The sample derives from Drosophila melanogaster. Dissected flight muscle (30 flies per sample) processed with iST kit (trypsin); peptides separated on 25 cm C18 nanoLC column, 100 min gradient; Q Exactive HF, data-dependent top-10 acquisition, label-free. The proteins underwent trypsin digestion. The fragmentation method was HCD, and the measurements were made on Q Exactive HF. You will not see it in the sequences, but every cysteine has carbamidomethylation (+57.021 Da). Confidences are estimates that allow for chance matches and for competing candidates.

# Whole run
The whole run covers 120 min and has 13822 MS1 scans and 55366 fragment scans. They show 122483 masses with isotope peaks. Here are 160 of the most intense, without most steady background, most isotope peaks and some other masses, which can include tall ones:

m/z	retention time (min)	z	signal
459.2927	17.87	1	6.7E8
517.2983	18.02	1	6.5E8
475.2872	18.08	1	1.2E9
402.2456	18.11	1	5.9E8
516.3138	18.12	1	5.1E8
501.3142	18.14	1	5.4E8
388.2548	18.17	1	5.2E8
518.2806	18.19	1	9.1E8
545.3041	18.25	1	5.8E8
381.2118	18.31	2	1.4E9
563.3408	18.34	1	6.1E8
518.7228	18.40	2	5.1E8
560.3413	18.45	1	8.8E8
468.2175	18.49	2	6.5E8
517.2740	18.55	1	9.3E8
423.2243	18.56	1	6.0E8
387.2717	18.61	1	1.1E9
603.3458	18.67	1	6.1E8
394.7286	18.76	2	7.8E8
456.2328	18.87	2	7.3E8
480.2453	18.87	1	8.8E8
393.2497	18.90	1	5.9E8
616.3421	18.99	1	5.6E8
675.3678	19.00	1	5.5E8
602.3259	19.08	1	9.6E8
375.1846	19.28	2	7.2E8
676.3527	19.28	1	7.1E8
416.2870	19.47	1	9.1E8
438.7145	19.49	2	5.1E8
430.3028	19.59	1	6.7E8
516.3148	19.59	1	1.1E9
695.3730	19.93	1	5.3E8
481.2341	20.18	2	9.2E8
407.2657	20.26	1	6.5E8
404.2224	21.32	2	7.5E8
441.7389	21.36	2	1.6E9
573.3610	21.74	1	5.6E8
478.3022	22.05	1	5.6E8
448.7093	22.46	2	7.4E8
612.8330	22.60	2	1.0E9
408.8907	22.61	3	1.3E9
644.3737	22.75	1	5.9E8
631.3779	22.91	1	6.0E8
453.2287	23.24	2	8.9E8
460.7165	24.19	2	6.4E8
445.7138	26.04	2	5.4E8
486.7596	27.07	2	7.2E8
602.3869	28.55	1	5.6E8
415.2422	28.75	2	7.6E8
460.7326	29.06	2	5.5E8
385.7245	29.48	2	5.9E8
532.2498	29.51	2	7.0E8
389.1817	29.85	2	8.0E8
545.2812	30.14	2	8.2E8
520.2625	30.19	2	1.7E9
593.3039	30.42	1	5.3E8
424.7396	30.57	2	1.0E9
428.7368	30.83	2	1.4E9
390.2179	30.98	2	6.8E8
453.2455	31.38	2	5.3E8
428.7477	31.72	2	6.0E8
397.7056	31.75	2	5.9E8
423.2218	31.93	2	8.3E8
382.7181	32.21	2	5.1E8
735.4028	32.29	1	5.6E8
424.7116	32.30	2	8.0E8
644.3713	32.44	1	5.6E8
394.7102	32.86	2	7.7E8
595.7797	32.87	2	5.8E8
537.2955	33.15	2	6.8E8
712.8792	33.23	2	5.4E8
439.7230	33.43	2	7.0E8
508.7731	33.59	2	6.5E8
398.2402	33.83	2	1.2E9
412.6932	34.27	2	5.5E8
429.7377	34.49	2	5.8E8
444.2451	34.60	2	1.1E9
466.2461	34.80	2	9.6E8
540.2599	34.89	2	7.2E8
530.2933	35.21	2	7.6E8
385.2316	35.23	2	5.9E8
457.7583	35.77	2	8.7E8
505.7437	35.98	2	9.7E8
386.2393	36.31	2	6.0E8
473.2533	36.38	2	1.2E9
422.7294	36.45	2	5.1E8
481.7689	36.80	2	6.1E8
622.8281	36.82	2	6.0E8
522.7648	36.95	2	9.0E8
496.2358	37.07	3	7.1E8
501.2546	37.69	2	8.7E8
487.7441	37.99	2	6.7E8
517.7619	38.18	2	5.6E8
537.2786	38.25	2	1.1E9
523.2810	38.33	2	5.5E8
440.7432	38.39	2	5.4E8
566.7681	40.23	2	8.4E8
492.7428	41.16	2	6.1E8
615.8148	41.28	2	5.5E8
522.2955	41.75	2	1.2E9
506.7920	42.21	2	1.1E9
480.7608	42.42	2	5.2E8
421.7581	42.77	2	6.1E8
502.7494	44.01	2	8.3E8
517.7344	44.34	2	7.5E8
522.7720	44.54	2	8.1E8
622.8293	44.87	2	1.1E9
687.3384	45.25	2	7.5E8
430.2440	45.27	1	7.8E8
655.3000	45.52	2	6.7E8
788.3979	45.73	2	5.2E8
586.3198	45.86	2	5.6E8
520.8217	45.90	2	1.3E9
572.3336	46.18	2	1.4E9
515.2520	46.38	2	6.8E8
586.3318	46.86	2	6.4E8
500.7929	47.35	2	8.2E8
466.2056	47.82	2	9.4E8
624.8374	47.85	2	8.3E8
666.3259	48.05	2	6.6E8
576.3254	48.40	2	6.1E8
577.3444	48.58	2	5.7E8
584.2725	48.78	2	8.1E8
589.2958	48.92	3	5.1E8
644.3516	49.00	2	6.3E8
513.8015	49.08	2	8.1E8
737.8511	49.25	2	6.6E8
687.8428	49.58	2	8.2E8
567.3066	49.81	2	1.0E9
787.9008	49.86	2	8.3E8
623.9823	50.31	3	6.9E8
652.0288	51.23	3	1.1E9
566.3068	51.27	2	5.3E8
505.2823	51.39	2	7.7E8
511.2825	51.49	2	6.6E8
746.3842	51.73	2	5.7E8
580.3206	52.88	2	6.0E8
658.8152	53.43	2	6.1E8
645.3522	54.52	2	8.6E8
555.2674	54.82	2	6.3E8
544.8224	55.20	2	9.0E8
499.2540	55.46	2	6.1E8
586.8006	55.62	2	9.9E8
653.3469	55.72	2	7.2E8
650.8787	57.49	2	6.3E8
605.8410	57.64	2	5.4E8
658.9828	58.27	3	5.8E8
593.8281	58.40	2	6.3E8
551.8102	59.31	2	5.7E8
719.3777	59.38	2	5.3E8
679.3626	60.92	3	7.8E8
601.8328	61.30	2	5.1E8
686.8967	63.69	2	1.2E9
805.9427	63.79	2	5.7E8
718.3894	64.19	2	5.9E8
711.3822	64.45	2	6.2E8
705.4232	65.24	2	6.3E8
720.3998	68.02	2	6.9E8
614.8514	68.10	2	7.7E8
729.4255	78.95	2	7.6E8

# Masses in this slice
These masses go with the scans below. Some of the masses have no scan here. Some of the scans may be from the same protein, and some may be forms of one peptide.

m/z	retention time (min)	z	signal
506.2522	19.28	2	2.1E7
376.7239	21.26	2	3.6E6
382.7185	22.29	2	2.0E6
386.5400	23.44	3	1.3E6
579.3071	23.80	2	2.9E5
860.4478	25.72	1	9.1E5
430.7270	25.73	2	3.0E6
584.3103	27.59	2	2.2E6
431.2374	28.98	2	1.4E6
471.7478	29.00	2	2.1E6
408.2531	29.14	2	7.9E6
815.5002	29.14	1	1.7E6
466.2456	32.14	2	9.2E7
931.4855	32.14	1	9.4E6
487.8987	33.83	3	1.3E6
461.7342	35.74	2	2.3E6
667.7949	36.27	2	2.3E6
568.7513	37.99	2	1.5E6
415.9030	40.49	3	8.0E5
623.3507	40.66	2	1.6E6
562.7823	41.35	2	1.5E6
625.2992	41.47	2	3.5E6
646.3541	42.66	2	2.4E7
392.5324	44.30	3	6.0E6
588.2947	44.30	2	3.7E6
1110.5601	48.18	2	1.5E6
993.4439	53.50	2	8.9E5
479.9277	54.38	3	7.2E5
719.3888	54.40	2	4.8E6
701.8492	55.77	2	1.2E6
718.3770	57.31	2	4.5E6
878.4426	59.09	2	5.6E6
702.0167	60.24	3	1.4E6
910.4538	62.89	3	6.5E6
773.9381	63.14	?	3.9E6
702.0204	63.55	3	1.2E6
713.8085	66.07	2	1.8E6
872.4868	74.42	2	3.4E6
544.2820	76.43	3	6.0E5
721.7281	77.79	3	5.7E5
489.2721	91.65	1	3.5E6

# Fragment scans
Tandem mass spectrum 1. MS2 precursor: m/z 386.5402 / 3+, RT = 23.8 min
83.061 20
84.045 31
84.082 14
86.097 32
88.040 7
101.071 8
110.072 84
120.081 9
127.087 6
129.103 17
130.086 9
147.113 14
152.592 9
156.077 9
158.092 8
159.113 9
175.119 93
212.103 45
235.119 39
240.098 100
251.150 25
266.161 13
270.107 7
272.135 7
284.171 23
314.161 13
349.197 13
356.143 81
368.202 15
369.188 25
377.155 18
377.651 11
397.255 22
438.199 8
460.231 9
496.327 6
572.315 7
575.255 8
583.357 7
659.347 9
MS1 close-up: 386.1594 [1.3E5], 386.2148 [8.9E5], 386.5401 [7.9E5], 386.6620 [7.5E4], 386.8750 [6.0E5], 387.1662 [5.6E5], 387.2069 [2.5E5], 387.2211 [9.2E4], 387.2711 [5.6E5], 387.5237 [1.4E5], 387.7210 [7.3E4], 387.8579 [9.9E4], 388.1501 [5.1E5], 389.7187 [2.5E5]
Possible peptides:
- HPPQDSVLHK - confident
Protein: MICOS complex subunit (Mic26-27, Q9VEY5)
Fragment ions: imm(H) (110.072); b2 (235.119); imm(L/I) (86.097); imm(Q-NH3) (84.045); y2 (284.171); y3 (397.255); y1-H2O (129.103); imm(K-NH3) (84.082); y1 (147.113); y2-H2O (266.161); b3-H2O (314.161); b4 (460.231); y1-NH3 (130.086); internal-PPQD (438.199); imm(Q) (101.071); b5 (575.255); imm(D) (88.040); y5 (583.357); y4 (496.327)

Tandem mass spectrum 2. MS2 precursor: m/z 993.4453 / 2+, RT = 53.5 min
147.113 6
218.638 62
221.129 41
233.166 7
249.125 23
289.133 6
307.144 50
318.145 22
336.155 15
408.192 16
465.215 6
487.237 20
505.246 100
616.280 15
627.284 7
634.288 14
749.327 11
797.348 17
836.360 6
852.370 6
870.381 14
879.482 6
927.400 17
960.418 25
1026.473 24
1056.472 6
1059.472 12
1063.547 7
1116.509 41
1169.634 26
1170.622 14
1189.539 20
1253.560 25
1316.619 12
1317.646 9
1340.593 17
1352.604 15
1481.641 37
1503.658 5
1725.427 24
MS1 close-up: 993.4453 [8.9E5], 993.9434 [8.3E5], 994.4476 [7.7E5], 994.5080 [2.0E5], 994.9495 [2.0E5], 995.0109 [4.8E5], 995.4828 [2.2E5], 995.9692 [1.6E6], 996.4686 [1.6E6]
Possible peptides:
- TFSFYSHGVYYEPTCK - confident
Protein: 26-29kD-proteinase (CtsK1, Q9V3U6)
Fragment ions: y4 (505.246); y2 (307.144); a2 (221.129); y9 (1116.509); b12 (1481.641); y7 (960.418); y10 (1253.560); b9 (1026.473); b2 (249.125); b3-H2O (318.145); b10 (1189.539); y4-H2O (487.237); y11 (1340.593); y6 (797.348); b8 (927.400); y3 (408.192); y5-H2O (616.280); b3 (336.155); b11 (1352.604); b7 (870.381); y5 (634.288); y8 (1059.472); y10++ (627.284); y2-H2O (289.133); b4-H2O (465.215); y1 (147.113); b7-H2O (852.370); y12 (1503.658)

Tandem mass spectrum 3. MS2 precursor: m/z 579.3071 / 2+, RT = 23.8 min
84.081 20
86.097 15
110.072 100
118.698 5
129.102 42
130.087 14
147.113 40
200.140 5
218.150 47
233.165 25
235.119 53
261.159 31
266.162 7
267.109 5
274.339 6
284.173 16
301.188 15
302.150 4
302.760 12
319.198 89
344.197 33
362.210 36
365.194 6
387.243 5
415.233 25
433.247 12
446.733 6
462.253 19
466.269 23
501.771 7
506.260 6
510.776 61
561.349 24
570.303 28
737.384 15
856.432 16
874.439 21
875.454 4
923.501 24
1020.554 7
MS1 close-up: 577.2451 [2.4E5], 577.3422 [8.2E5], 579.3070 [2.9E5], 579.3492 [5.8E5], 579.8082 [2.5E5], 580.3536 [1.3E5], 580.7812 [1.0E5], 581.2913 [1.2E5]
The same neutral mass as scan 1, at another charge and at about the same time. Shared peaks include scan 1's b2, y1 and y2.
Possible peptides:
- HPPQDSVLHK - fairly confident
Protein: MICOS complex subunit (Mic26-27, Q9VEY5)
Fragment ions: imm(H) (110.072); y9++ (510.776); b2 (235.119); y1-H2O (129.102); y1 (147.113); p-H2O++ (570.303); y8 (923.501); b8 (874.439); imm(K-NH3) (84.081); y8++ (462.253); b8-H2O (856.432); y2 (284.173); imm(L/I) (86.097); y1-NH3 (130.087); y2-H2O (266.162); y9-H2O++ (501.771); y9 (1020.554); b9++ (506.260)

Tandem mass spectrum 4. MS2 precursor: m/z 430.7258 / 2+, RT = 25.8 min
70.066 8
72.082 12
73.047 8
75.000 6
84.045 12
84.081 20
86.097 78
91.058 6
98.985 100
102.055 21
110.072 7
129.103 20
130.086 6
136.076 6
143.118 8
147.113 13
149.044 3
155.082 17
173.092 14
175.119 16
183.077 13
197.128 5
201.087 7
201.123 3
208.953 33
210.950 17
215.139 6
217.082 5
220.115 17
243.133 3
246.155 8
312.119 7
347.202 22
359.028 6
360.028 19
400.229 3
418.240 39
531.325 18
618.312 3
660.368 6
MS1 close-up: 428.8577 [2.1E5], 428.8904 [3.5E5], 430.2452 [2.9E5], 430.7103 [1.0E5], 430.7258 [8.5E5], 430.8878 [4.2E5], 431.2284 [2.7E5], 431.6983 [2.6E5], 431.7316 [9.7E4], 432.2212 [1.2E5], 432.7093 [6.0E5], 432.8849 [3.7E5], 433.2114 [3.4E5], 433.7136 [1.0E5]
Possible peptides:
- EAELATAR - confident
Protein: Heme oxygenase (Ho, Q9VGJ9)
Fragment ions: imm(L/I) (86.097); y4 (418.240); y3 (347.202); a1 (102.055); y5 (531.325); y1 (175.119); a2 (173.092); b2-H2O (183.077); imm(E-H2O) (84.045); y2 (246.155); b3-H2O (312.119); b2 (201.087); y6 (660.368); internal-EL-CO (215.139); y4-H2O (400.229); internal-EL (243.133)

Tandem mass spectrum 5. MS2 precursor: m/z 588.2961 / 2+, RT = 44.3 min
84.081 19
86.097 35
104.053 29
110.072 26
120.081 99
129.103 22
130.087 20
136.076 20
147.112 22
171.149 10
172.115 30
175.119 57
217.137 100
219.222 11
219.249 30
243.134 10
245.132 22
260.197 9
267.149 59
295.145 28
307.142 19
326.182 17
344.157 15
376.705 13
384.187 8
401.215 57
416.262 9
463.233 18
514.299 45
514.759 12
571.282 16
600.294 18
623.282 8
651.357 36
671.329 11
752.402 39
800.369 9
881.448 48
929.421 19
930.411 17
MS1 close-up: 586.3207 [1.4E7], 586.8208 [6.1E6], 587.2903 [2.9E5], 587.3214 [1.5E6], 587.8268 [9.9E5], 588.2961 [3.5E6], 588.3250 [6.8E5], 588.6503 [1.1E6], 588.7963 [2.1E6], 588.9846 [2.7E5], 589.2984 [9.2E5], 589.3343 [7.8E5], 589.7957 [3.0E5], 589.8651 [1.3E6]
Possible peptides:
- FFETHLPER - confident
Protein: Heme oxygenase (Ho, Q9VGJ9)
Fragment ions: imm(F) (120.081); a2 (267.149); y3 (401.215); y1 (175.119); y7 (881.448); y4 (514.299); y6 (752.402); y5 (651.357); imm(L/I) (86.097); b2 (295.145); imm(H) (110.072); y5++ (326.182); y6++ (376.705); y8++ (514.759); y3-NH3 (384.187)

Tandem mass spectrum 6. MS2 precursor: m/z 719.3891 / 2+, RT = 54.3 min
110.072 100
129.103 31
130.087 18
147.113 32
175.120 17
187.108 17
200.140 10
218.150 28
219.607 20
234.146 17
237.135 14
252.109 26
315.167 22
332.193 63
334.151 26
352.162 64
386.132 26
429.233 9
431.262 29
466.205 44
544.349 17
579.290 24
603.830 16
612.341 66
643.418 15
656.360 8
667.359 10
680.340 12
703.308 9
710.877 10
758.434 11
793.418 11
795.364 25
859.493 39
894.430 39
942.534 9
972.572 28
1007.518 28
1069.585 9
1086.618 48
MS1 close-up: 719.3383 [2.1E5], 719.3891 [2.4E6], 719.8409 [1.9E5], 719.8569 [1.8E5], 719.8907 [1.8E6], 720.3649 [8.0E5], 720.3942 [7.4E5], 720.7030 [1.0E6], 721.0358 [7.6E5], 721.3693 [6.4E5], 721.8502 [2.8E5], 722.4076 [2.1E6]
Possible peptides:
- DVHNLTDVLVNAK - confident
Protein: Heme oxygenase (Ho, Q9VGJ9)
Fragment ions: imm(H) (110.072); y11++ (612.341); b3 (352.162); y3 (332.193); y10 (1086.618); b4 (466.205); y8 (859.493); b8 (894.430); y1 (147.113); y1-H2O (129.103); y4 (431.262); y2 (218.150); y9 (972.572); b9 (1007.518); internal-HN (252.109); b3-H2O (334.151); b7 (795.364); b5 (579.290); y3-NH3 (315.167); y1-NH3 (130.087); y5 (544.349); a2 (187.108); y11-NH3++ (603.830); y6 (643.418); internal-VH (237.135); b6 (680.340); y7 (758.434); p-NH3++ (710.877); y2-H2O (200.140); y10-NH3 (1069.585); internal-LTDV (429.233)

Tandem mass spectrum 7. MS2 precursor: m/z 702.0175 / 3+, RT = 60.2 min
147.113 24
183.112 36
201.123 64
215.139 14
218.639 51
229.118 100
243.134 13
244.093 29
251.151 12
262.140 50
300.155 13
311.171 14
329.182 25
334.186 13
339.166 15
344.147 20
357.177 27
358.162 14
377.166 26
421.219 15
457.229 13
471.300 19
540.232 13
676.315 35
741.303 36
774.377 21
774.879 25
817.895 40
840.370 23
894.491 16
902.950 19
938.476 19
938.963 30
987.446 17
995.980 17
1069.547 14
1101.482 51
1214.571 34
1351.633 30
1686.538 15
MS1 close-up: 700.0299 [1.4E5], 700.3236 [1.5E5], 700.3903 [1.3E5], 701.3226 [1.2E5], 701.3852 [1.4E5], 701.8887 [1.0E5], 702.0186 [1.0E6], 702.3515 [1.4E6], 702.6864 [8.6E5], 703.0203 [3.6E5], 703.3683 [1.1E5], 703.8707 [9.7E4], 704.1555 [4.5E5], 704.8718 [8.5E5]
Possible peptides:
- IDAGISPVHINFVSNYDDK - confident
Protein: RE22711p (jef, Q8SX39)
Fragment ions: b2 (229.118); a2 (201.123); y9 (1101.482); y2 (262.140); y14++ (817.895); y6 (741.303); y11++ (676.315); y10 (1214.571); y11 (1351.633); internal-DAG (244.093); b4 (357.177); y3 (377.166); a4 (329.182); y13++ isotope (774.879); y1 (147.113); y7 (840.370); y13++ (774.377); y17++ (938.476); y16++ (902.950); y18++ (995.980); y8 (987.446); internal-SPVH (421.219); b4-H2O (339.166); internal-PVH (334.186); y4 (540.232); b3 (300.155); internal-HI (251.151)

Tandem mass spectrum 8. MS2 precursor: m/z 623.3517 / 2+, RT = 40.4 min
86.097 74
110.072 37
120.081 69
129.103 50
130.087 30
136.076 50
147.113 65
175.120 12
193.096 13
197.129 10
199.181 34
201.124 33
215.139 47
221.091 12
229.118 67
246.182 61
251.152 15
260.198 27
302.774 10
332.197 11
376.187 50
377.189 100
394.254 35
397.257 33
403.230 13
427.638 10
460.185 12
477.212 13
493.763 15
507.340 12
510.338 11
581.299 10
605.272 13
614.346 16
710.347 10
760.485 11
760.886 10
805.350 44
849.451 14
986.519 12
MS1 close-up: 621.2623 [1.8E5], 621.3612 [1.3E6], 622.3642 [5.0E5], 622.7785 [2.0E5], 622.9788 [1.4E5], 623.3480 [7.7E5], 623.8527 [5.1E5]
Possible peptides:
- ELNEHLIHIK - confident
Protein: Laminin subunit beta-1 (LanB1, P11046)
Fragment ions: imm(L/I) (86.097); y1 (147.113); y1-H2O (129.103); a2 (215.139); imm(H) (110.072); y3 (397.257); y1-NH3 (130.087); y2 (260.198); p-H2O++ (614.346); b8++ (493.763); b7 (849.451); b5-H2O (605.272); b8 (986.519); y6 (760.485); y4 (510.338)

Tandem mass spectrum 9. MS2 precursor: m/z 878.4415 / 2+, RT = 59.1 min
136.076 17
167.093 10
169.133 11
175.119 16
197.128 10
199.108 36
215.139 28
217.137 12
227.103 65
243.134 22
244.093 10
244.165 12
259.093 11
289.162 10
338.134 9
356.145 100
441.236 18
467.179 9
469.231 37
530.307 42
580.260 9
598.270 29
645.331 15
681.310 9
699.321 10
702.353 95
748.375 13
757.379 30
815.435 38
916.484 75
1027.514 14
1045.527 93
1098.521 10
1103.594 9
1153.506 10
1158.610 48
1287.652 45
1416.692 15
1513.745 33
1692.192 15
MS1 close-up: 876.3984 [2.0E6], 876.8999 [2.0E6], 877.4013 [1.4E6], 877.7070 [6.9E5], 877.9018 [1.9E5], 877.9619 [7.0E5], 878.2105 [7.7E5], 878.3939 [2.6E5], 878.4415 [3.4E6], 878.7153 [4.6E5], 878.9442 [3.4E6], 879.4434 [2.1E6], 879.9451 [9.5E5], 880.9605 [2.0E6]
Possible peptides:
- LEPEEIETLGDQINR - confident
Protein: Laminin subunit beta-1 (LanB1, P11046)
Fragment ions: internal-EPE (356.145); y6 (702.353); y9 (1045.527); y8 (916.484); internal-EP (227.103); y10 (1158.610); y11 (1287.652); y4 (530.307); y7 (815.435); b4 (469.231); internal-EP-CO (199.108); y13 (1513.745); y13++ (757.379); b5 (598.270); a2 (215.139); b2 (243.134); a4 (441.236); y1 (175.119); y12 (1416.692); y5 (645.331); y9-H2O (1027.514); y13-H2O++ (748.375); internal-EE (259.093); y2 (289.162); internal-DQ (244.093); internal-PEEIET (699.321); b5-H2O (580.260); internal-EPE-H2O (338.134)

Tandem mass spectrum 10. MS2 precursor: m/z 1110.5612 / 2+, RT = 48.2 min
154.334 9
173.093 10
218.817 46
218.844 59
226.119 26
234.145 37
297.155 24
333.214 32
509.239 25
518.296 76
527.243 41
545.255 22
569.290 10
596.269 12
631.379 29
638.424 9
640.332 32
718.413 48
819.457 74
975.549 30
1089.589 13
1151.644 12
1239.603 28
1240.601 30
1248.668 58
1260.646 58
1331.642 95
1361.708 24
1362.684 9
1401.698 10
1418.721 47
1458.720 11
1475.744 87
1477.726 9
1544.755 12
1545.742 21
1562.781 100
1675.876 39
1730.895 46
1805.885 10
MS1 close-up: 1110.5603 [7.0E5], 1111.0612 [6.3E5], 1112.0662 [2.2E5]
Possible peptides:
- AATATELSGGTGNNGVTSLGQVSK - confident
Protein: Uncharacterized protein, isoform C (Pripl4, Q9VYM7)
Fragment ions: y17 (1562.781); y16 (1475.744); y5 (518.296); y8 (819.457); y13 (1260.646); y7 (718.413); y15 (1418.721); b6-H2O (527.243); y18 (1675.876); y2 (234.145); b7-H2O (640.332); y3 (333.214); y10 (975.549); y6 (631.379); b3-H2O (226.119); y14 (1361.708); b4-H2O (297.155); b6 (545.255); y17-NH3 (1545.742); y11 (1089.589); y17-H2O (1544.755); y16-NH3 (1458.720); internal-AT (173.093); y15-NH3 (1401.698)

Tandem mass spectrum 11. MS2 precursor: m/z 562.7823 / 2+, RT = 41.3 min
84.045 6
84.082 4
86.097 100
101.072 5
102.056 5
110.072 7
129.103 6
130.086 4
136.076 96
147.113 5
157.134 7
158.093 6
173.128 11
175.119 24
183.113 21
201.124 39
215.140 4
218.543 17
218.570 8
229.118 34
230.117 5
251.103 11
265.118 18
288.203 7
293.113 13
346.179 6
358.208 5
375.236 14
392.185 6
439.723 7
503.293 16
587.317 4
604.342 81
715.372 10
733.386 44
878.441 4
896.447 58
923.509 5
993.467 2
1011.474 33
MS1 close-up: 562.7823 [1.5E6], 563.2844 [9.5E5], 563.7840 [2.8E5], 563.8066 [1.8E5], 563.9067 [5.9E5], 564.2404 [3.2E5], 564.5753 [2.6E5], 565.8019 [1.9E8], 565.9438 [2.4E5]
Possible peptides:
- LDYETQSLR - confident
Protein: Laminin subunit beta-1 (LanB1, P11046)
Fragment ions: imm(L/I) (86.097); imm(Y) (136.076); y5 (604.342); y7 (896.447); y6 (733.386); a2 (201.124); b2 (229.118); y8 (1011.474); y1 (175.119); internal-YE-CO (265.118); y4 (503.293); y3 (375.236); internal-YE (293.113); y6-H2O (715.372); y2 (288.203); y7-H2O++ (439.723); b3 (392.185); y1-NH3 (158.093); imm(E-H2O) (84.045); imm(Q) (101.072); y3-NH3 (358.208); imm(E) (102.056); y5-NH3 (587.317); y7-H2O (878.441); y8-H2O (993.467)

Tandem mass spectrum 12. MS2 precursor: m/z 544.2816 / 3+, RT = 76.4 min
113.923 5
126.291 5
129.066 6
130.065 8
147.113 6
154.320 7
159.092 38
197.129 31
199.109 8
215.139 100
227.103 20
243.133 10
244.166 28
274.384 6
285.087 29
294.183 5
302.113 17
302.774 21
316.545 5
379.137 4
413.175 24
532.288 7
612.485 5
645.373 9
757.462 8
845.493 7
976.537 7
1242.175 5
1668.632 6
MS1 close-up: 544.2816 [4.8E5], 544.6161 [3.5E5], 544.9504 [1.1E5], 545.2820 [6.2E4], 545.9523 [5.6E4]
Possible peptides:
- ELPEWMTVLTHFK - confident
Protein: RE22711p (jef, Q8SX39)
Fragment ions: a2 (215.139); imm(W) (159.092); internal-PE (227.103); b2 (243.133); y5 (645.373); internal-PE-CO (199.109); y7 (845.493); y4 (532.288); y8 (976.537); y1 (147.113); y2 (294.183)

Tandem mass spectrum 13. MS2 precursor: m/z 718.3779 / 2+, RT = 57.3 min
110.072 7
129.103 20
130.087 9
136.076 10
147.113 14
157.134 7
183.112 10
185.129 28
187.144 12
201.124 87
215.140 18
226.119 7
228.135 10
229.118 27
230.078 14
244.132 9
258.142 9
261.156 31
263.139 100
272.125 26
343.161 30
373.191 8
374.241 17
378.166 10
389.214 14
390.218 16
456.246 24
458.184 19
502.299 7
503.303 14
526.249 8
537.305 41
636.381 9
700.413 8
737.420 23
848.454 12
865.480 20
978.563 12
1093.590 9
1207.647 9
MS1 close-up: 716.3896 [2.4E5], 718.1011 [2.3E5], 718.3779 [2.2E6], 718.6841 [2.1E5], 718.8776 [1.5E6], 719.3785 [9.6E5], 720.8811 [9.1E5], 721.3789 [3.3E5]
Possible peptides:
- DLNDLQTVYLNK - confident
Protein: Laminin subunit beta-1 (LanB1, P11046)
Fragment ions: internal-VY (263.139); a2 (201.124); y4 (537.305); y2 (261.156); b3 (343.161); b2 (229.118); internal-LNDL (456.246); y6 (737.420); y1-H2O (129.103); y7 (865.480); b4 (458.184); y3 (374.241); y1 (147.113); internal-ND (230.078); y7-NH3 (848.454); y8 (978.563); imm(Y) (136.076); internal-LN (228.135); y9 (1093.590); y2-NH3 (244.132); y1-NH3 (130.087)

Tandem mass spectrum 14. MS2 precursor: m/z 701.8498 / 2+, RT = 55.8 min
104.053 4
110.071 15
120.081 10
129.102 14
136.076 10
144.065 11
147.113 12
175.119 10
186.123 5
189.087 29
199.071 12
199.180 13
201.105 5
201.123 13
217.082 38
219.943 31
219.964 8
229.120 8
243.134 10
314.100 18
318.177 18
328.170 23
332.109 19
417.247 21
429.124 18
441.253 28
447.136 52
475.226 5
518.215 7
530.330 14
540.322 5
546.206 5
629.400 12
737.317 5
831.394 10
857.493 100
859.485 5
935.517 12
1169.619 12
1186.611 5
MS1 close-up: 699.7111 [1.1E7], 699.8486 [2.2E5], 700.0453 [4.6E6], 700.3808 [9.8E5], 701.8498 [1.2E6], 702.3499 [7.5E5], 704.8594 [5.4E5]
Possible peptides:
- DTDDVPMVLVGNK - confident
Protein: Ras-related protein Rap1 (Rap1, P08645)
Fragment ions: y8 (857.493); b4 (447.136); b2 (217.082); a2 (189.087); internal-PMVL (441.253); internal-VPM (328.170); y4 (417.247); b3 (332.109); y3 (318.177); b4-H2O (429.124); b3-H2O (314.100); y1-H2O (129.102); y5 (530.330); y1 (147.113); b2-H2O (199.071); y6 (629.400); y11 (1186.611); b5 (546.206); internal-PMVLV (540.322); imm(M) (104.053)

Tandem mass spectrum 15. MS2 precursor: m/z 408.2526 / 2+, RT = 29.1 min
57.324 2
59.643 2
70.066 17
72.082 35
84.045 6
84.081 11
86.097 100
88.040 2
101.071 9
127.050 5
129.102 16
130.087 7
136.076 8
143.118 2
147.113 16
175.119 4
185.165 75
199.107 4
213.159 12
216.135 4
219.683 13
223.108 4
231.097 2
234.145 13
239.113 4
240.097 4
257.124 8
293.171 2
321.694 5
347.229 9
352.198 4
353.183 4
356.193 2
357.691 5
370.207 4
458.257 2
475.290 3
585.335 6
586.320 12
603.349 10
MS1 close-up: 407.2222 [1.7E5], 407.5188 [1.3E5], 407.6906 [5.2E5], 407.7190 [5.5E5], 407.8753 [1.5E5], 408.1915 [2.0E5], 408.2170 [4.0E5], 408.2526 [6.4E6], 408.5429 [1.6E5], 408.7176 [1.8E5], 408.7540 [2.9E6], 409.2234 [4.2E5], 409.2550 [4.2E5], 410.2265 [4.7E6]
Possible peptides:
- LVQQLSK - confident
Protein: Laminin subunit beta-1 (LanB1, P11046)
Fragment ions: imm(L/I) (86.097); a2 (185.165); imm(V) (72.082); y1 (147.113); y1-H2O (129.102); y2 (234.145); y5-NH3 (586.320); b2 (213.159); imm(K-NH3) (84.081); y5 (603.349); y3 (347.229); imm(Q) (101.071); internal-QQ (257.124); y1-NH3 (130.087); imm(Q-NH3) (84.045); y5-H2O (585.335); y2-H2O (216.135); internal-QQL (370.207); y4 (475.290); y4-NH3 (458.257); internal-VQQ (356.193); y5-H2O++ (293.171)

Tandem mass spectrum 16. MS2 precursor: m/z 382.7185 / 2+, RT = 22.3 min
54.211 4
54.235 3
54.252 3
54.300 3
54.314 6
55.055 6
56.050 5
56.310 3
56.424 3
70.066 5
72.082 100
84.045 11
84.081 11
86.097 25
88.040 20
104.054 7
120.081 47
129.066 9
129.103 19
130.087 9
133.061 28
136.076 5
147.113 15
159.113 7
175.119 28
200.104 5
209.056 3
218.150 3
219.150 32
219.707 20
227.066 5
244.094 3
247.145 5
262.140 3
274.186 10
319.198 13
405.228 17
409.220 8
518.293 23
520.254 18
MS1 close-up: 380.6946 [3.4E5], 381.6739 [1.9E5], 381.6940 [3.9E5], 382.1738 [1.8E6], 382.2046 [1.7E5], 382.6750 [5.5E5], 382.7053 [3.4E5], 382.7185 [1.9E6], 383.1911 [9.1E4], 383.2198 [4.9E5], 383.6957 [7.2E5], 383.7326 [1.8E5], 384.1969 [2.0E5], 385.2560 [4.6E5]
Possible peptides:
- VFAQTAK - confident
Protein: RE22711p (jef, Q8SX39)
Fragment ions: imm(V) (72.082); imm(F) (120.081); a2 (219.150); y5 (518.293); y1-H2O (129.103); y1 (147.113); y3 (319.198); imm(Q-NH3) (84.045); imm(K-NH3) (84.081); y1-NH3 (130.087); internal-AQ (200.104); b2 (247.145); y2 (218.150)

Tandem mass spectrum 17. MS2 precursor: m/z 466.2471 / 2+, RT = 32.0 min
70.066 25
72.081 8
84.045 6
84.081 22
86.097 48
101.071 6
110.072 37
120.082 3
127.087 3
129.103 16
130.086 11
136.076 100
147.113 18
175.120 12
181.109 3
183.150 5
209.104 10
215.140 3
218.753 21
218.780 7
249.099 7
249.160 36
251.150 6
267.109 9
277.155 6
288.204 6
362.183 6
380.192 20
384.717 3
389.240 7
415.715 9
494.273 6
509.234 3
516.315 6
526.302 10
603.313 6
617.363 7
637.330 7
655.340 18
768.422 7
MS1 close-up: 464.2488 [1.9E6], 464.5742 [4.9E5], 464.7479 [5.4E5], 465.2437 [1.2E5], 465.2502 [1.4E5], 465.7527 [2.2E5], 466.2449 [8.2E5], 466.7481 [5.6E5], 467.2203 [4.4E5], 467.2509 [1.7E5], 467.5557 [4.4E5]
Possible peptides:
- YLEHLEK - confident
Protein: Heme oxygenase (Ho, Q9VGJ9)
Fragment ions: imm(Y) (136.076); imm(L/I) (86.097); imm(H) (110.072); a2 (249.160); imm(K-NH3) (84.081); internal-LEH (380.192); y5 (655.340); y1 (147.113); y1-H2O (129.103); y1-NH3 (130.086); y4 (526.302); internal-EH (267.109); y6 (768.422); y3 (389.240); y5-H2O (637.330); internal-EH-H2O (249.099); internal-HL (251.150); b2 (277.155); imm(E-H2O) (84.045); internal-LEH-H2O (362.183); internal-EHLE (509.234); y6++ (384.717)

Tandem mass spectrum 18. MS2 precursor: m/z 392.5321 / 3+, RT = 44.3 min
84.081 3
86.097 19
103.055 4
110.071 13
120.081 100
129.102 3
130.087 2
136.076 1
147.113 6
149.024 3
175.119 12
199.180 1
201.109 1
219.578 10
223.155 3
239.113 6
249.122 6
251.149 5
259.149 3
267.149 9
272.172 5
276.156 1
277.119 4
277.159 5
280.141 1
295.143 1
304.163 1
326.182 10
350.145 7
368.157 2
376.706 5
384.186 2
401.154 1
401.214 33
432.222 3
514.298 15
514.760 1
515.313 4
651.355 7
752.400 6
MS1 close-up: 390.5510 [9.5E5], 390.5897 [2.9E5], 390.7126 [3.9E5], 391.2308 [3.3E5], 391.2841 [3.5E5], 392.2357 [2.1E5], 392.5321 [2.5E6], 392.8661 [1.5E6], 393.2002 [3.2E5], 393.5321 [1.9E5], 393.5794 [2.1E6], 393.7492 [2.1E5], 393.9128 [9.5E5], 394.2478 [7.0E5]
The same neutral mass as scan 5, at another charge and at about the same time. The peaks in common include scan 5's y1, y3, y4, y5, y5++, y6, y6++ and y8++.
Possible peptides:
- FFETHLPER - confident
Protein: Heme oxygenase (Ho, Q9VGJ9)
Fragment ions: imm(F) (120.081); y3 (401.214); imm(L/I) (86.097); y4 (514.298); imm(H) (110.071); y1 (175.119); y5++ (326.182); a2 (267.149); internal-ETH-H2O (350.145); y5 (651.355); y6 (752.400); internal-FE-CO (249.122); internal-TH (239.113); y6++ (376.706); internal-HL (251.149); internal-FE (277.119); y7-H2O++ (432.222); internal-HL-CO (223.155); y3-NH3 (384.186); internal-ETH (368.157); b2 (295.143); y8++ (514.760); y2 (304.163); y3++ (201.109)

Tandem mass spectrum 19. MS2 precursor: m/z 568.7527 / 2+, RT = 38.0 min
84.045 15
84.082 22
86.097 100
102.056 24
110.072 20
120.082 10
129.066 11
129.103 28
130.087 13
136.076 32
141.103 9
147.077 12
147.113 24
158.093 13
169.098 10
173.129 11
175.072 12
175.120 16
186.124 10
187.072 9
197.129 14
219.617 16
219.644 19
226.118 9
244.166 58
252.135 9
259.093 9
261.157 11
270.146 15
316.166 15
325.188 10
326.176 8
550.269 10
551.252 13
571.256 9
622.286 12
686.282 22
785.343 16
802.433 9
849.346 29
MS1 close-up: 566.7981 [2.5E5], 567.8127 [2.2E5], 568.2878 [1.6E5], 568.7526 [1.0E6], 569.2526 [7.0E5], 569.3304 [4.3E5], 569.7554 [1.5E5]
Possible peptides:
- SSLYDM(+15.99)NYK - confident
Protein: Laminin subunit beta-1 (LanB1, P11046)
Fragment ions: imm(L/I) (86.097); imm(Y) (136.076); y6 (849.346); y1-H2O (129.103); y1 (147.113); imm(K-NH3) (84.082); y5 (686.282); y6-CH4SO (785.343); b3-H2O (270.146); y1-NH3 (130.087); a2 (147.077); b2 (175.072); y5-CH4SO (622.286); y4 (571.256)

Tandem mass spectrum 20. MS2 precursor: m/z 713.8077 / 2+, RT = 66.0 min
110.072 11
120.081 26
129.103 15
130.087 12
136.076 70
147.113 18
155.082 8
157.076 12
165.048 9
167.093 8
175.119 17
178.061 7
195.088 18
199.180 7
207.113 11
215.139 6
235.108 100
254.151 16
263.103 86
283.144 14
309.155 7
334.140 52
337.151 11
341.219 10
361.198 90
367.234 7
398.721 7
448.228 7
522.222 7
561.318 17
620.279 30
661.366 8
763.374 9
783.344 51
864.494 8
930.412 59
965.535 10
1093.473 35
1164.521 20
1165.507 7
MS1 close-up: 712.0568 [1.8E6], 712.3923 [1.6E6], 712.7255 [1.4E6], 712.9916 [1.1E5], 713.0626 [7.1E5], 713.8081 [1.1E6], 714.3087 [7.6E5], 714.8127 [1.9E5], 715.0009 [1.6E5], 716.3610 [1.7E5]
Possible peptides:
- DFAYFYGSDWR - confident
Protein: Heme oxygenase (Ho, Q9VGJ9)
Fragment ions: a2 (235.108); y2 (361.198); b2 (263.103); imm(Y) (136.076); y7 (930.412); b3 (334.140); y6 (783.344); y8 (1093.473); y5 (620.279); imm(F) (120.081); y9 (1164.521); y1 (175.119)

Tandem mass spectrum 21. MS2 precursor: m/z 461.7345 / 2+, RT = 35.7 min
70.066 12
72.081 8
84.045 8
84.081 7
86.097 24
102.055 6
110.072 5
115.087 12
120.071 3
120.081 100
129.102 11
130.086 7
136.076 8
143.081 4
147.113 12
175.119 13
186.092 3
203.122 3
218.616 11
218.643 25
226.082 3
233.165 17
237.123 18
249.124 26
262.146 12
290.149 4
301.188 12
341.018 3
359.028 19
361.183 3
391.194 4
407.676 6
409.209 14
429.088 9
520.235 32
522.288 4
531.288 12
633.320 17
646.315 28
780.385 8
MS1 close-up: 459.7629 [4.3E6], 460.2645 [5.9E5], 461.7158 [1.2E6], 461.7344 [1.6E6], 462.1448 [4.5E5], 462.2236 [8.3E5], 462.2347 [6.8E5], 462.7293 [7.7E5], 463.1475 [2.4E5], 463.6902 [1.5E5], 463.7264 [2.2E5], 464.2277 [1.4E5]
Possible peptides:
- AAFIEESR - confident
Protein: Heme oxygenase (Ho, Q9VGJ9)
Fragment ions: imm(F) (120.081); y4 (520.235); imm(L/I) (86.097); y5 (633.320); y1 (175.119); a2 (115.087); y2 (262.146); imm(E-H2O) (84.045); y6 (780.385); imm(E) (102.055); y3 (391.194); b2 (143.081); b3 (290.149)

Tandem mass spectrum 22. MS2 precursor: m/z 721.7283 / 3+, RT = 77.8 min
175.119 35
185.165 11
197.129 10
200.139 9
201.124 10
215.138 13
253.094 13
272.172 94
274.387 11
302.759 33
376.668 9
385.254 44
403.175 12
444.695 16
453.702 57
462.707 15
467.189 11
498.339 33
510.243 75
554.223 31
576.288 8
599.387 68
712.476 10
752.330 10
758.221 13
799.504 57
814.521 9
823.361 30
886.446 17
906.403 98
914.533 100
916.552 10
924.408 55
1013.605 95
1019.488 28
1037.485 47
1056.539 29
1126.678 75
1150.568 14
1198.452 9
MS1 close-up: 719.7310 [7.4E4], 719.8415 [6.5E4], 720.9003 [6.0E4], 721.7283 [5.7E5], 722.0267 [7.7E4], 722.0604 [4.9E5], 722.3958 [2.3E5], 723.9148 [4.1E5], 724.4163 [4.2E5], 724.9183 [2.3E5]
Possible peptides:
- HDVDSPTATILVDSLTLIPR - confident
Protein: Laminin subunit beta-1 (LanB1, P11046)
Fragment ions: y8 (914.533); b9-H2O (906.403); y9 (1013.605); y2 (272.172); b10-H2O++ (510.243); y10 (1126.678); y5 (599.387); b9-H2O++ (453.702); y7 (799.504); b9 (924.408); b10 (1037.485); y3 (385.254); y1 (175.119); y4 (498.339); b5 (554.223); b8 (823.361); b10-H2O (1019.488); b9++ (462.707); b11 (1150.568); b2 (253.094); internal-TI (215.138); b8-H2O++ (403.175); b4 (467.189); b7 (752.330); y6 (712.476); internal-TI-H2O (197.129); internal-SL (201.124); b7++ (376.668)

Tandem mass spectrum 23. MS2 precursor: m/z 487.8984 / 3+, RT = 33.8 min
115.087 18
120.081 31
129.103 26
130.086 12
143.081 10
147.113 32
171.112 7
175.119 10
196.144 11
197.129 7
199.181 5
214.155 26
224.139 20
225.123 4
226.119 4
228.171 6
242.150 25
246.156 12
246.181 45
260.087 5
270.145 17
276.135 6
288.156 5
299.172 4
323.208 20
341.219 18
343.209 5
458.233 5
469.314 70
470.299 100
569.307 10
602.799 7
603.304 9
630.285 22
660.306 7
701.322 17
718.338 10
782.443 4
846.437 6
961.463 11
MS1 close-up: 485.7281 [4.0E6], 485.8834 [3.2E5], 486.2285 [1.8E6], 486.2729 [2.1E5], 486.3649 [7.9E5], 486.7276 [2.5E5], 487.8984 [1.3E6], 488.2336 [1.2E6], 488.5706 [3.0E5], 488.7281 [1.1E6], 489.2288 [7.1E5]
Possible peptides:
- AADGSVDKDDLEAR - confident
Protein: Heme oxygenase (Ho, Q9VGJ9)
Fragment ions: a2 (115.087); y6-NH3 (701.322); y2 (246.156); y8 (961.463); y6 (718.338); b2 (143.081); y1 (175.119); y5 (603.304); y12++ (660.306); y11++ (602.799); y7 (846.437)

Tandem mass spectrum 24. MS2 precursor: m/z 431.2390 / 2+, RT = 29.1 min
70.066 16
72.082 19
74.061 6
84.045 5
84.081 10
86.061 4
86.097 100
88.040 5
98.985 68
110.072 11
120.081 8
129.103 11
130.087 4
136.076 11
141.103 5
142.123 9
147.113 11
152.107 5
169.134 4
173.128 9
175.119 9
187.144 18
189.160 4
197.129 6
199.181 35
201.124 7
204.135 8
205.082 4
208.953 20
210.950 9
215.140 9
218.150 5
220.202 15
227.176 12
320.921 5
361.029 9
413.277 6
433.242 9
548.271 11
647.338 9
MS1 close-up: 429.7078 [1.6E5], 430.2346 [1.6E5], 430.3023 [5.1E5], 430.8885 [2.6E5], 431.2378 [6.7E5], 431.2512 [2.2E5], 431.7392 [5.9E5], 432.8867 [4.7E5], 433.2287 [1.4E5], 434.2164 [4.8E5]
Possible peptides:
- LTVDTNAK - confident
Protein: Laminin subunit beta-1 (LanB1, P11046)
Fragment ions: imm(L/I) (86.097); imm(V) (72.082); a2 (187.144); y1-H2O (129.103); y1 (147.113); y5 (548.271); imm(K-NH3) (84.081); b2 (215.140); y6 (647.338); y4 (433.242); y2-NH3 (201.124); b2-H2O (197.129); imm(T) (74.061); imm(D) (88.040); y2 (218.150); y1-NH3 (130.087)

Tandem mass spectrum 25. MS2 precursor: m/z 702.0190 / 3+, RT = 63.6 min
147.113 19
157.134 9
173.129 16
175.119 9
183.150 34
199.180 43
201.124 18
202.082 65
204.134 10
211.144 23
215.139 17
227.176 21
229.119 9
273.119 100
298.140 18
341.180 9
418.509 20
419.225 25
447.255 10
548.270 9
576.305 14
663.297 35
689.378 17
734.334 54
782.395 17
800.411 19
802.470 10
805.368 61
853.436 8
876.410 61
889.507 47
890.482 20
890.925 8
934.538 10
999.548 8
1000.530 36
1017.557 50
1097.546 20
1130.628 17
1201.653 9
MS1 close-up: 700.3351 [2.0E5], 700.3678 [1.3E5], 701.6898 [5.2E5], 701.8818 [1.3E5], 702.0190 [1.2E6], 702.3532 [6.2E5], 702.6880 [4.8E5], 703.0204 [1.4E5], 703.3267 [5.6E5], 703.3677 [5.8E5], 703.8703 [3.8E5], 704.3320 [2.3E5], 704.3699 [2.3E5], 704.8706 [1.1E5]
Possible peptides:
- ILDSANSVVESLAAADESQGK - confident
Protein: Laminin subunit beta-1 (LanB1, P11046)
Fragment ions: y8 (805.368); y9 (876.410); y7 (734.334); a2 (199.180); y6 (663.297); y4 (419.225); b2 (227.176); b11-H2O (1097.546); y1 (147.113); b8 (800.411); b8-H2O (782.395); y2 (204.134); y5 (548.270)
Probable second peptide in the scan: SNAIQSLLENSVK (2+), giving b2 (202.082); b3 (273.119); y4 (447.255); y7 (802.470); y9 (1017.557)

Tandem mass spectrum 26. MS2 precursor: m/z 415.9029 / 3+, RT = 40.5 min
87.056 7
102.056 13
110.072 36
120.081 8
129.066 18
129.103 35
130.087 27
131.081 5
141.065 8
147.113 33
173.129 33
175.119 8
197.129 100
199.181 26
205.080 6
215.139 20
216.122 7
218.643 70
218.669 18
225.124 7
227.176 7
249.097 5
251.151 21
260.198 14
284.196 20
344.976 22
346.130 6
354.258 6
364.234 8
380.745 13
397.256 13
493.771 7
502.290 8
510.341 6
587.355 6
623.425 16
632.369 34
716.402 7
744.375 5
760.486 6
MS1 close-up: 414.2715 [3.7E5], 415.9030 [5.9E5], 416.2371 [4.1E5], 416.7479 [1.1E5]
The same neutral mass as scan 8, at another charge and at about the same time. Recurring here: scan 8's y1, y2, y3, y4 and y6.
Possible peptides:
- ELNEHLIHIK - confident
Protein: Laminin subunit beta-1 (LanB1, P11046)
Fragment ions: imm(H) (110.072); y1-H2O (129.103); y1 (147.113); y1-NH3 (130.087); a2 (215.139); y5 (623.425); y2 (260.198); y6++ (380.745); a1 (102.056); y3 (397.256); y8++ (502.290); internal-HLI (364.234); b2-H2O (225.124); imm(N) (87.056); y8-NH3++ (493.771); y4 (510.341); y6 (760.486)

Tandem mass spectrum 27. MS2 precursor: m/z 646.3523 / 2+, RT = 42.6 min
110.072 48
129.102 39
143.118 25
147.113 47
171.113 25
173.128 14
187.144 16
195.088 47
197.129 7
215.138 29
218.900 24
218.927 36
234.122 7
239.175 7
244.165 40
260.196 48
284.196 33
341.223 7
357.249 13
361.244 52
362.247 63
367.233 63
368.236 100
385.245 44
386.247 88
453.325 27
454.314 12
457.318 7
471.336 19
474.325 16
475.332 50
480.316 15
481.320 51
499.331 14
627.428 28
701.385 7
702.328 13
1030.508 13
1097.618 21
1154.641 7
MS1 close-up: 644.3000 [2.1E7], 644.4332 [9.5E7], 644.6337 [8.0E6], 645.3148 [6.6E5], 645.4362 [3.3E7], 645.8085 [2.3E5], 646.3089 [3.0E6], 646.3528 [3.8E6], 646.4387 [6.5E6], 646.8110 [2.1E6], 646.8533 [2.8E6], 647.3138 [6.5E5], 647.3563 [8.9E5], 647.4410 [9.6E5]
Possible peptides:
- HGPLSVAIDASPK - fairly confident
Protein: 26-29kD-proteinase (CtsK1, Q9V3U6)
Fragment ions: imm(H) (110.072); b2 (195.088); y1 (147.113); y2 (244.165); y1-H2O (129.102); y11 (1097.618); y12 (1154.641); y7 (701.385)

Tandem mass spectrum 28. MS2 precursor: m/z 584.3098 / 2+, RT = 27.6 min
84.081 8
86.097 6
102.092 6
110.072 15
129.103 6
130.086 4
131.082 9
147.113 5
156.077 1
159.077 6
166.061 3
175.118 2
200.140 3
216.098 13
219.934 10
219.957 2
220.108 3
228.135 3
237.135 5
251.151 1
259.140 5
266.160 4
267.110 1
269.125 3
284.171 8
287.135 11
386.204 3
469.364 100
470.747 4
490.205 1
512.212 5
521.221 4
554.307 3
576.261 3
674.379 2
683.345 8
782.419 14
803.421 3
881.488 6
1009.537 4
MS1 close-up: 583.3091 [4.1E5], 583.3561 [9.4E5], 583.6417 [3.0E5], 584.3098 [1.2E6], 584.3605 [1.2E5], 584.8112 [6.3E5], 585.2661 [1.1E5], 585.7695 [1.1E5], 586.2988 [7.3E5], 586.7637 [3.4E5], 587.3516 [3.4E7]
Possible peptides:
- SAGAVVENGVHK - confident
Protein: Jabba, isoform C (Jabba, B7YZK5)
Fragment ions: imm(H) (110.072); y7 (782.419); b3 (216.098); b4 (287.135); a2 (131.082); y2 (284.171); y6 (683.345); imm(K-NH3) (84.081); y8 (881.488); y1-H2O (129.103); b2 (159.077); a4 (259.140); y1 (147.113); y2-H2O (266.160); y1-NH3 (130.086); y10 (1009.537); b5 (386.204); internal-GAV (228.135); y5 (554.307); b4-H2O (269.125)

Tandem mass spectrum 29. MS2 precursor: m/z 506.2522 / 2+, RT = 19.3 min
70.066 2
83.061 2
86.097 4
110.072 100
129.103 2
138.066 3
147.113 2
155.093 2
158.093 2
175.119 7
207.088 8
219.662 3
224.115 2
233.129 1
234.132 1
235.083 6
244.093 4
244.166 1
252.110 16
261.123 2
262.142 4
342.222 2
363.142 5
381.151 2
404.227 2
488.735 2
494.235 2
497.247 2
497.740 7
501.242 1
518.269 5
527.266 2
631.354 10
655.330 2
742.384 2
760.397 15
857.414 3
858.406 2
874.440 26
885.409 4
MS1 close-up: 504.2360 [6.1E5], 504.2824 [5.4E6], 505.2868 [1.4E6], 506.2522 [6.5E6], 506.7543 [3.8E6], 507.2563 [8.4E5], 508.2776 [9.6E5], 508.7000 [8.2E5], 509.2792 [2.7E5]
Possible peptides:
- DQLQASHGR - confident
Protein: Laminin subunit beta-1 (LanB1, P11046)
Fragment ions: imm(H) (110.072); p-NH3++ (497.740); y1 (175.119); imm(L/I) (86.097); b2 (244.093); p-H2O++ (497.247); y6 (655.330); y1-NH3 (158.093); y5 (527.266)

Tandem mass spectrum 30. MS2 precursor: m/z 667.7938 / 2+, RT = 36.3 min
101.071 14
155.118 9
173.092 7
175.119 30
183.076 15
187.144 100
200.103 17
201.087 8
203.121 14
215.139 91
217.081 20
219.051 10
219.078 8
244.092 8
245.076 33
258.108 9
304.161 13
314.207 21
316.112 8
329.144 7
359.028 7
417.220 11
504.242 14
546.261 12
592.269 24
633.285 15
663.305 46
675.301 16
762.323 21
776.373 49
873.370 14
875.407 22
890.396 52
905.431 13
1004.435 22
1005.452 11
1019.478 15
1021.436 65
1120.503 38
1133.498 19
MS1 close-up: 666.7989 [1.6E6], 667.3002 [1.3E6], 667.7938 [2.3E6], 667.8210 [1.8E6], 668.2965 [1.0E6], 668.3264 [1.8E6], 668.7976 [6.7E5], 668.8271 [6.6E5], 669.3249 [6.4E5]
Possible peptides:
- DEANELASNTDR - confident
Protein: Laminin subunit beta-1 (LanB1, P11046)
Fragment ions: y6 (663.305); b2 (245.076); y1 (175.119); y5 (592.269); a2 (217.081); y9 (1019.478); y8 (905.431); b3 (316.112)
Probable second peptide in the scan: TLVMNTEENQR (2+), giving b2 (215.139); b3 (314.207); y3 (417.220); y4 (546.261); y5 (675.301); y7 (890.396); y8 (1021.436); y9 (1120.503)

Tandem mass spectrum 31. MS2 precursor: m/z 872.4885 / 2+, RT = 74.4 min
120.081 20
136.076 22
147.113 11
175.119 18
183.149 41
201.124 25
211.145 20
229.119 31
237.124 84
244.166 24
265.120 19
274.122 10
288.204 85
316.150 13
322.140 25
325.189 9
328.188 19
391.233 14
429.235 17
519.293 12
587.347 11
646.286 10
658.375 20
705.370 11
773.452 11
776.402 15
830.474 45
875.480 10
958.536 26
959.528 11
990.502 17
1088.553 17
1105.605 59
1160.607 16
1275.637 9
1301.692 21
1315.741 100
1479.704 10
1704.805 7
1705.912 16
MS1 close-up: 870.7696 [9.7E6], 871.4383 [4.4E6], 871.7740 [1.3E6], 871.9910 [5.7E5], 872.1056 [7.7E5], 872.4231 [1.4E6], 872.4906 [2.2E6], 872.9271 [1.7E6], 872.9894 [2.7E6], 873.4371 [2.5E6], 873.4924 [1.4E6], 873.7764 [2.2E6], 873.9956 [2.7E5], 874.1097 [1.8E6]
Possible peptides:
- IDVTPIFQGSVLADIR - confident
Protein: Laminin subunit beta-1 (LanB1, P11046)
Fragment ions: y12 (1315.741); y2 (288.204); y10 (1105.605); y8 (830.474); internal-PI-CO (183.149); b2 (229.119); y9 (958.536); a2 (201.124); internal-PI (211.145); imm(F) (120.081); y12++ (658.375); b3 (328.188); y1 (175.119); b4 (429.235); internal-DVT (316.150); y7 (773.452); y5 (587.347)

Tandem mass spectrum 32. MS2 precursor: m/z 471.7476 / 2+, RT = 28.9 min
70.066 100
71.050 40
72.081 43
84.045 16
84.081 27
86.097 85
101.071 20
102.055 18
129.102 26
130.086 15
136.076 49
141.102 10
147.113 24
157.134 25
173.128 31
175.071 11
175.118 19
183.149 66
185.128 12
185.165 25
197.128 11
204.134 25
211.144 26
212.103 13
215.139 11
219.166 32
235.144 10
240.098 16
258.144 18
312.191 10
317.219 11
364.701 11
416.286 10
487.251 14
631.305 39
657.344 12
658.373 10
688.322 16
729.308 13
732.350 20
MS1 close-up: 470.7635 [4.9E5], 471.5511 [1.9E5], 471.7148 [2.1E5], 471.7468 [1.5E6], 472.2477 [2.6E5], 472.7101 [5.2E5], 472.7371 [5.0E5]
Possible peptides:
- PITPTEER - doubtful
Protein: Uncharacterized protein, isoform C (Pripl4, Q9VYM7), if the peptide is right
Fragment ions: imm(P) (70.066); imm(L/I) (86.097); a2 (183.149); y5 (631.305); b2 (211.144); y6 (732.350); y1 (175.118); imm(E) (102.055); imm(E-H2O) (84.045); b3 (312.191)

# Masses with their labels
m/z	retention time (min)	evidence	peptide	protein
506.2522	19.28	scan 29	DQLQASHGR	LanB1
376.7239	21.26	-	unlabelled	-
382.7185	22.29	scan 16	VFAQTAK	jef
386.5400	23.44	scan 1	HPPQDSVLHK	Mic26-27
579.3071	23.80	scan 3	HPPQDSVLHK	Mic26-27
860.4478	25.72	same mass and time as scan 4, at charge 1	EAELATAR	Heme oxygenase (Q9VGJ9)
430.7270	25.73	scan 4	EAELATAR	Heme oxygenase (Q9VGJ9)
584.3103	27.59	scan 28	SAGAVVENGVHK	Jabba
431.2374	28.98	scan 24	LTVDTNAK	LanB1
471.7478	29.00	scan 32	PITPTEER (only a guess)	Pripl4, if the peptide is right
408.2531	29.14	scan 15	LVQQLSK	LanB1
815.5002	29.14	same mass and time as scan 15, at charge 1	LVQQLSK	LanB1
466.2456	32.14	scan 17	YLEHLEK	Heme oxygenase (Q9VGJ9)
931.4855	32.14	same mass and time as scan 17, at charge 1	YLEHLEK	Heme oxygenase (Q9VGJ9)
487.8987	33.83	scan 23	AADGSVDKDDLEAR	Heme oxygenase (Q9VGJ9)
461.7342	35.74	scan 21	AAFIEESR	Heme oxygenase (Q9VGJ9)
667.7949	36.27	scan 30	DEANELASNTDR	LanB1
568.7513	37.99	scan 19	SSLYDM(+15.99)NYK	LanB1
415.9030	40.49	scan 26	ELNEHLIHIK	LanB1
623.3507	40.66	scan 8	ELNEHLIHIK	LanB1
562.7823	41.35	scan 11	LDYETQSLR	LanB1
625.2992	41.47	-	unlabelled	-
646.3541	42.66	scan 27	HGPLSVAIDASPK	CtsK1
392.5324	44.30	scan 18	FFETHLPER	Heme oxygenase (Q9VGJ9)
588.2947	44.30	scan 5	FFETHLPER	Heme oxygenase (Q9VGJ9)
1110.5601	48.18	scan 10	AATATELSGGTGNNGVTSLGQVSK	Pripl4
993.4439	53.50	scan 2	TFSFYSHGVYYEPTCK	CtsK1
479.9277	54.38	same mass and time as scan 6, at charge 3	DVHNLTDVLVNAK	Heme oxygenase (Q9VGJ9)
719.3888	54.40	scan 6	DVHNLTDVLVNAK	Heme oxygenase (Q9VGJ9)
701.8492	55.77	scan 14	DTDDVPMVLVGNK	Rap1
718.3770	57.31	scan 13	DLNDLQTVYLNK	LanB1
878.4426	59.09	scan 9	LEPEEIETLGDQINR	LanB1
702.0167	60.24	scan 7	IDAGISPVHINFVSNYDDK	jef
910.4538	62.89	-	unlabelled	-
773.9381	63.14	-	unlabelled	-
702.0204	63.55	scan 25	ILDSANSVVESLAAADESQGK	LanB1
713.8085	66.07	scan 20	DFAYFYGSDWR	Heme oxygenase (Q9VGJ9)
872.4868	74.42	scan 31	IDVTPIFQGSVLADIR	LanB1
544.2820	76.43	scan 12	ELPEWMTVLTHFK	jef
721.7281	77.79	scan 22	HDVDSPTATILVDSLTLIPR	LanB1
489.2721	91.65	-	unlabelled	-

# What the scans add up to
- Scans 2 and 27: 2 peptides of 26-29kD-proteinase (CtsK1, Q9V3U6). These scans cover residues 461-489 of its 549 residues.
- Scans 4, 5, 6, 17, 18, 20, 21 and 23: 7 peptides of Heme oxygenase (Ho, Q9VGJ9). These scans cover residues 37-49, 73-81, 96-106, 118-124, 179-200 and 246-253 of its 296 residues.
- Scans 7, 12 and 16: 3 peptides of RE22711p (jef, Q8SX39). These scans cover residues 265-283 and 485-504 of its 762 residues.
- Scans 8, 9, 11, 13, 15, 19, 22, 24, 25, 26, 29, 30 and 31: 12 peptides of Laminin subunit beta-1 (LanB1, P11046). These scans cover residues 712-747, 758-766, 1257-1274, 1305-1311, 1347-1358, 1537-1551, 1590-1610, 1730-1737, 1740-1751 and 1768-1777 of its 1788 residues.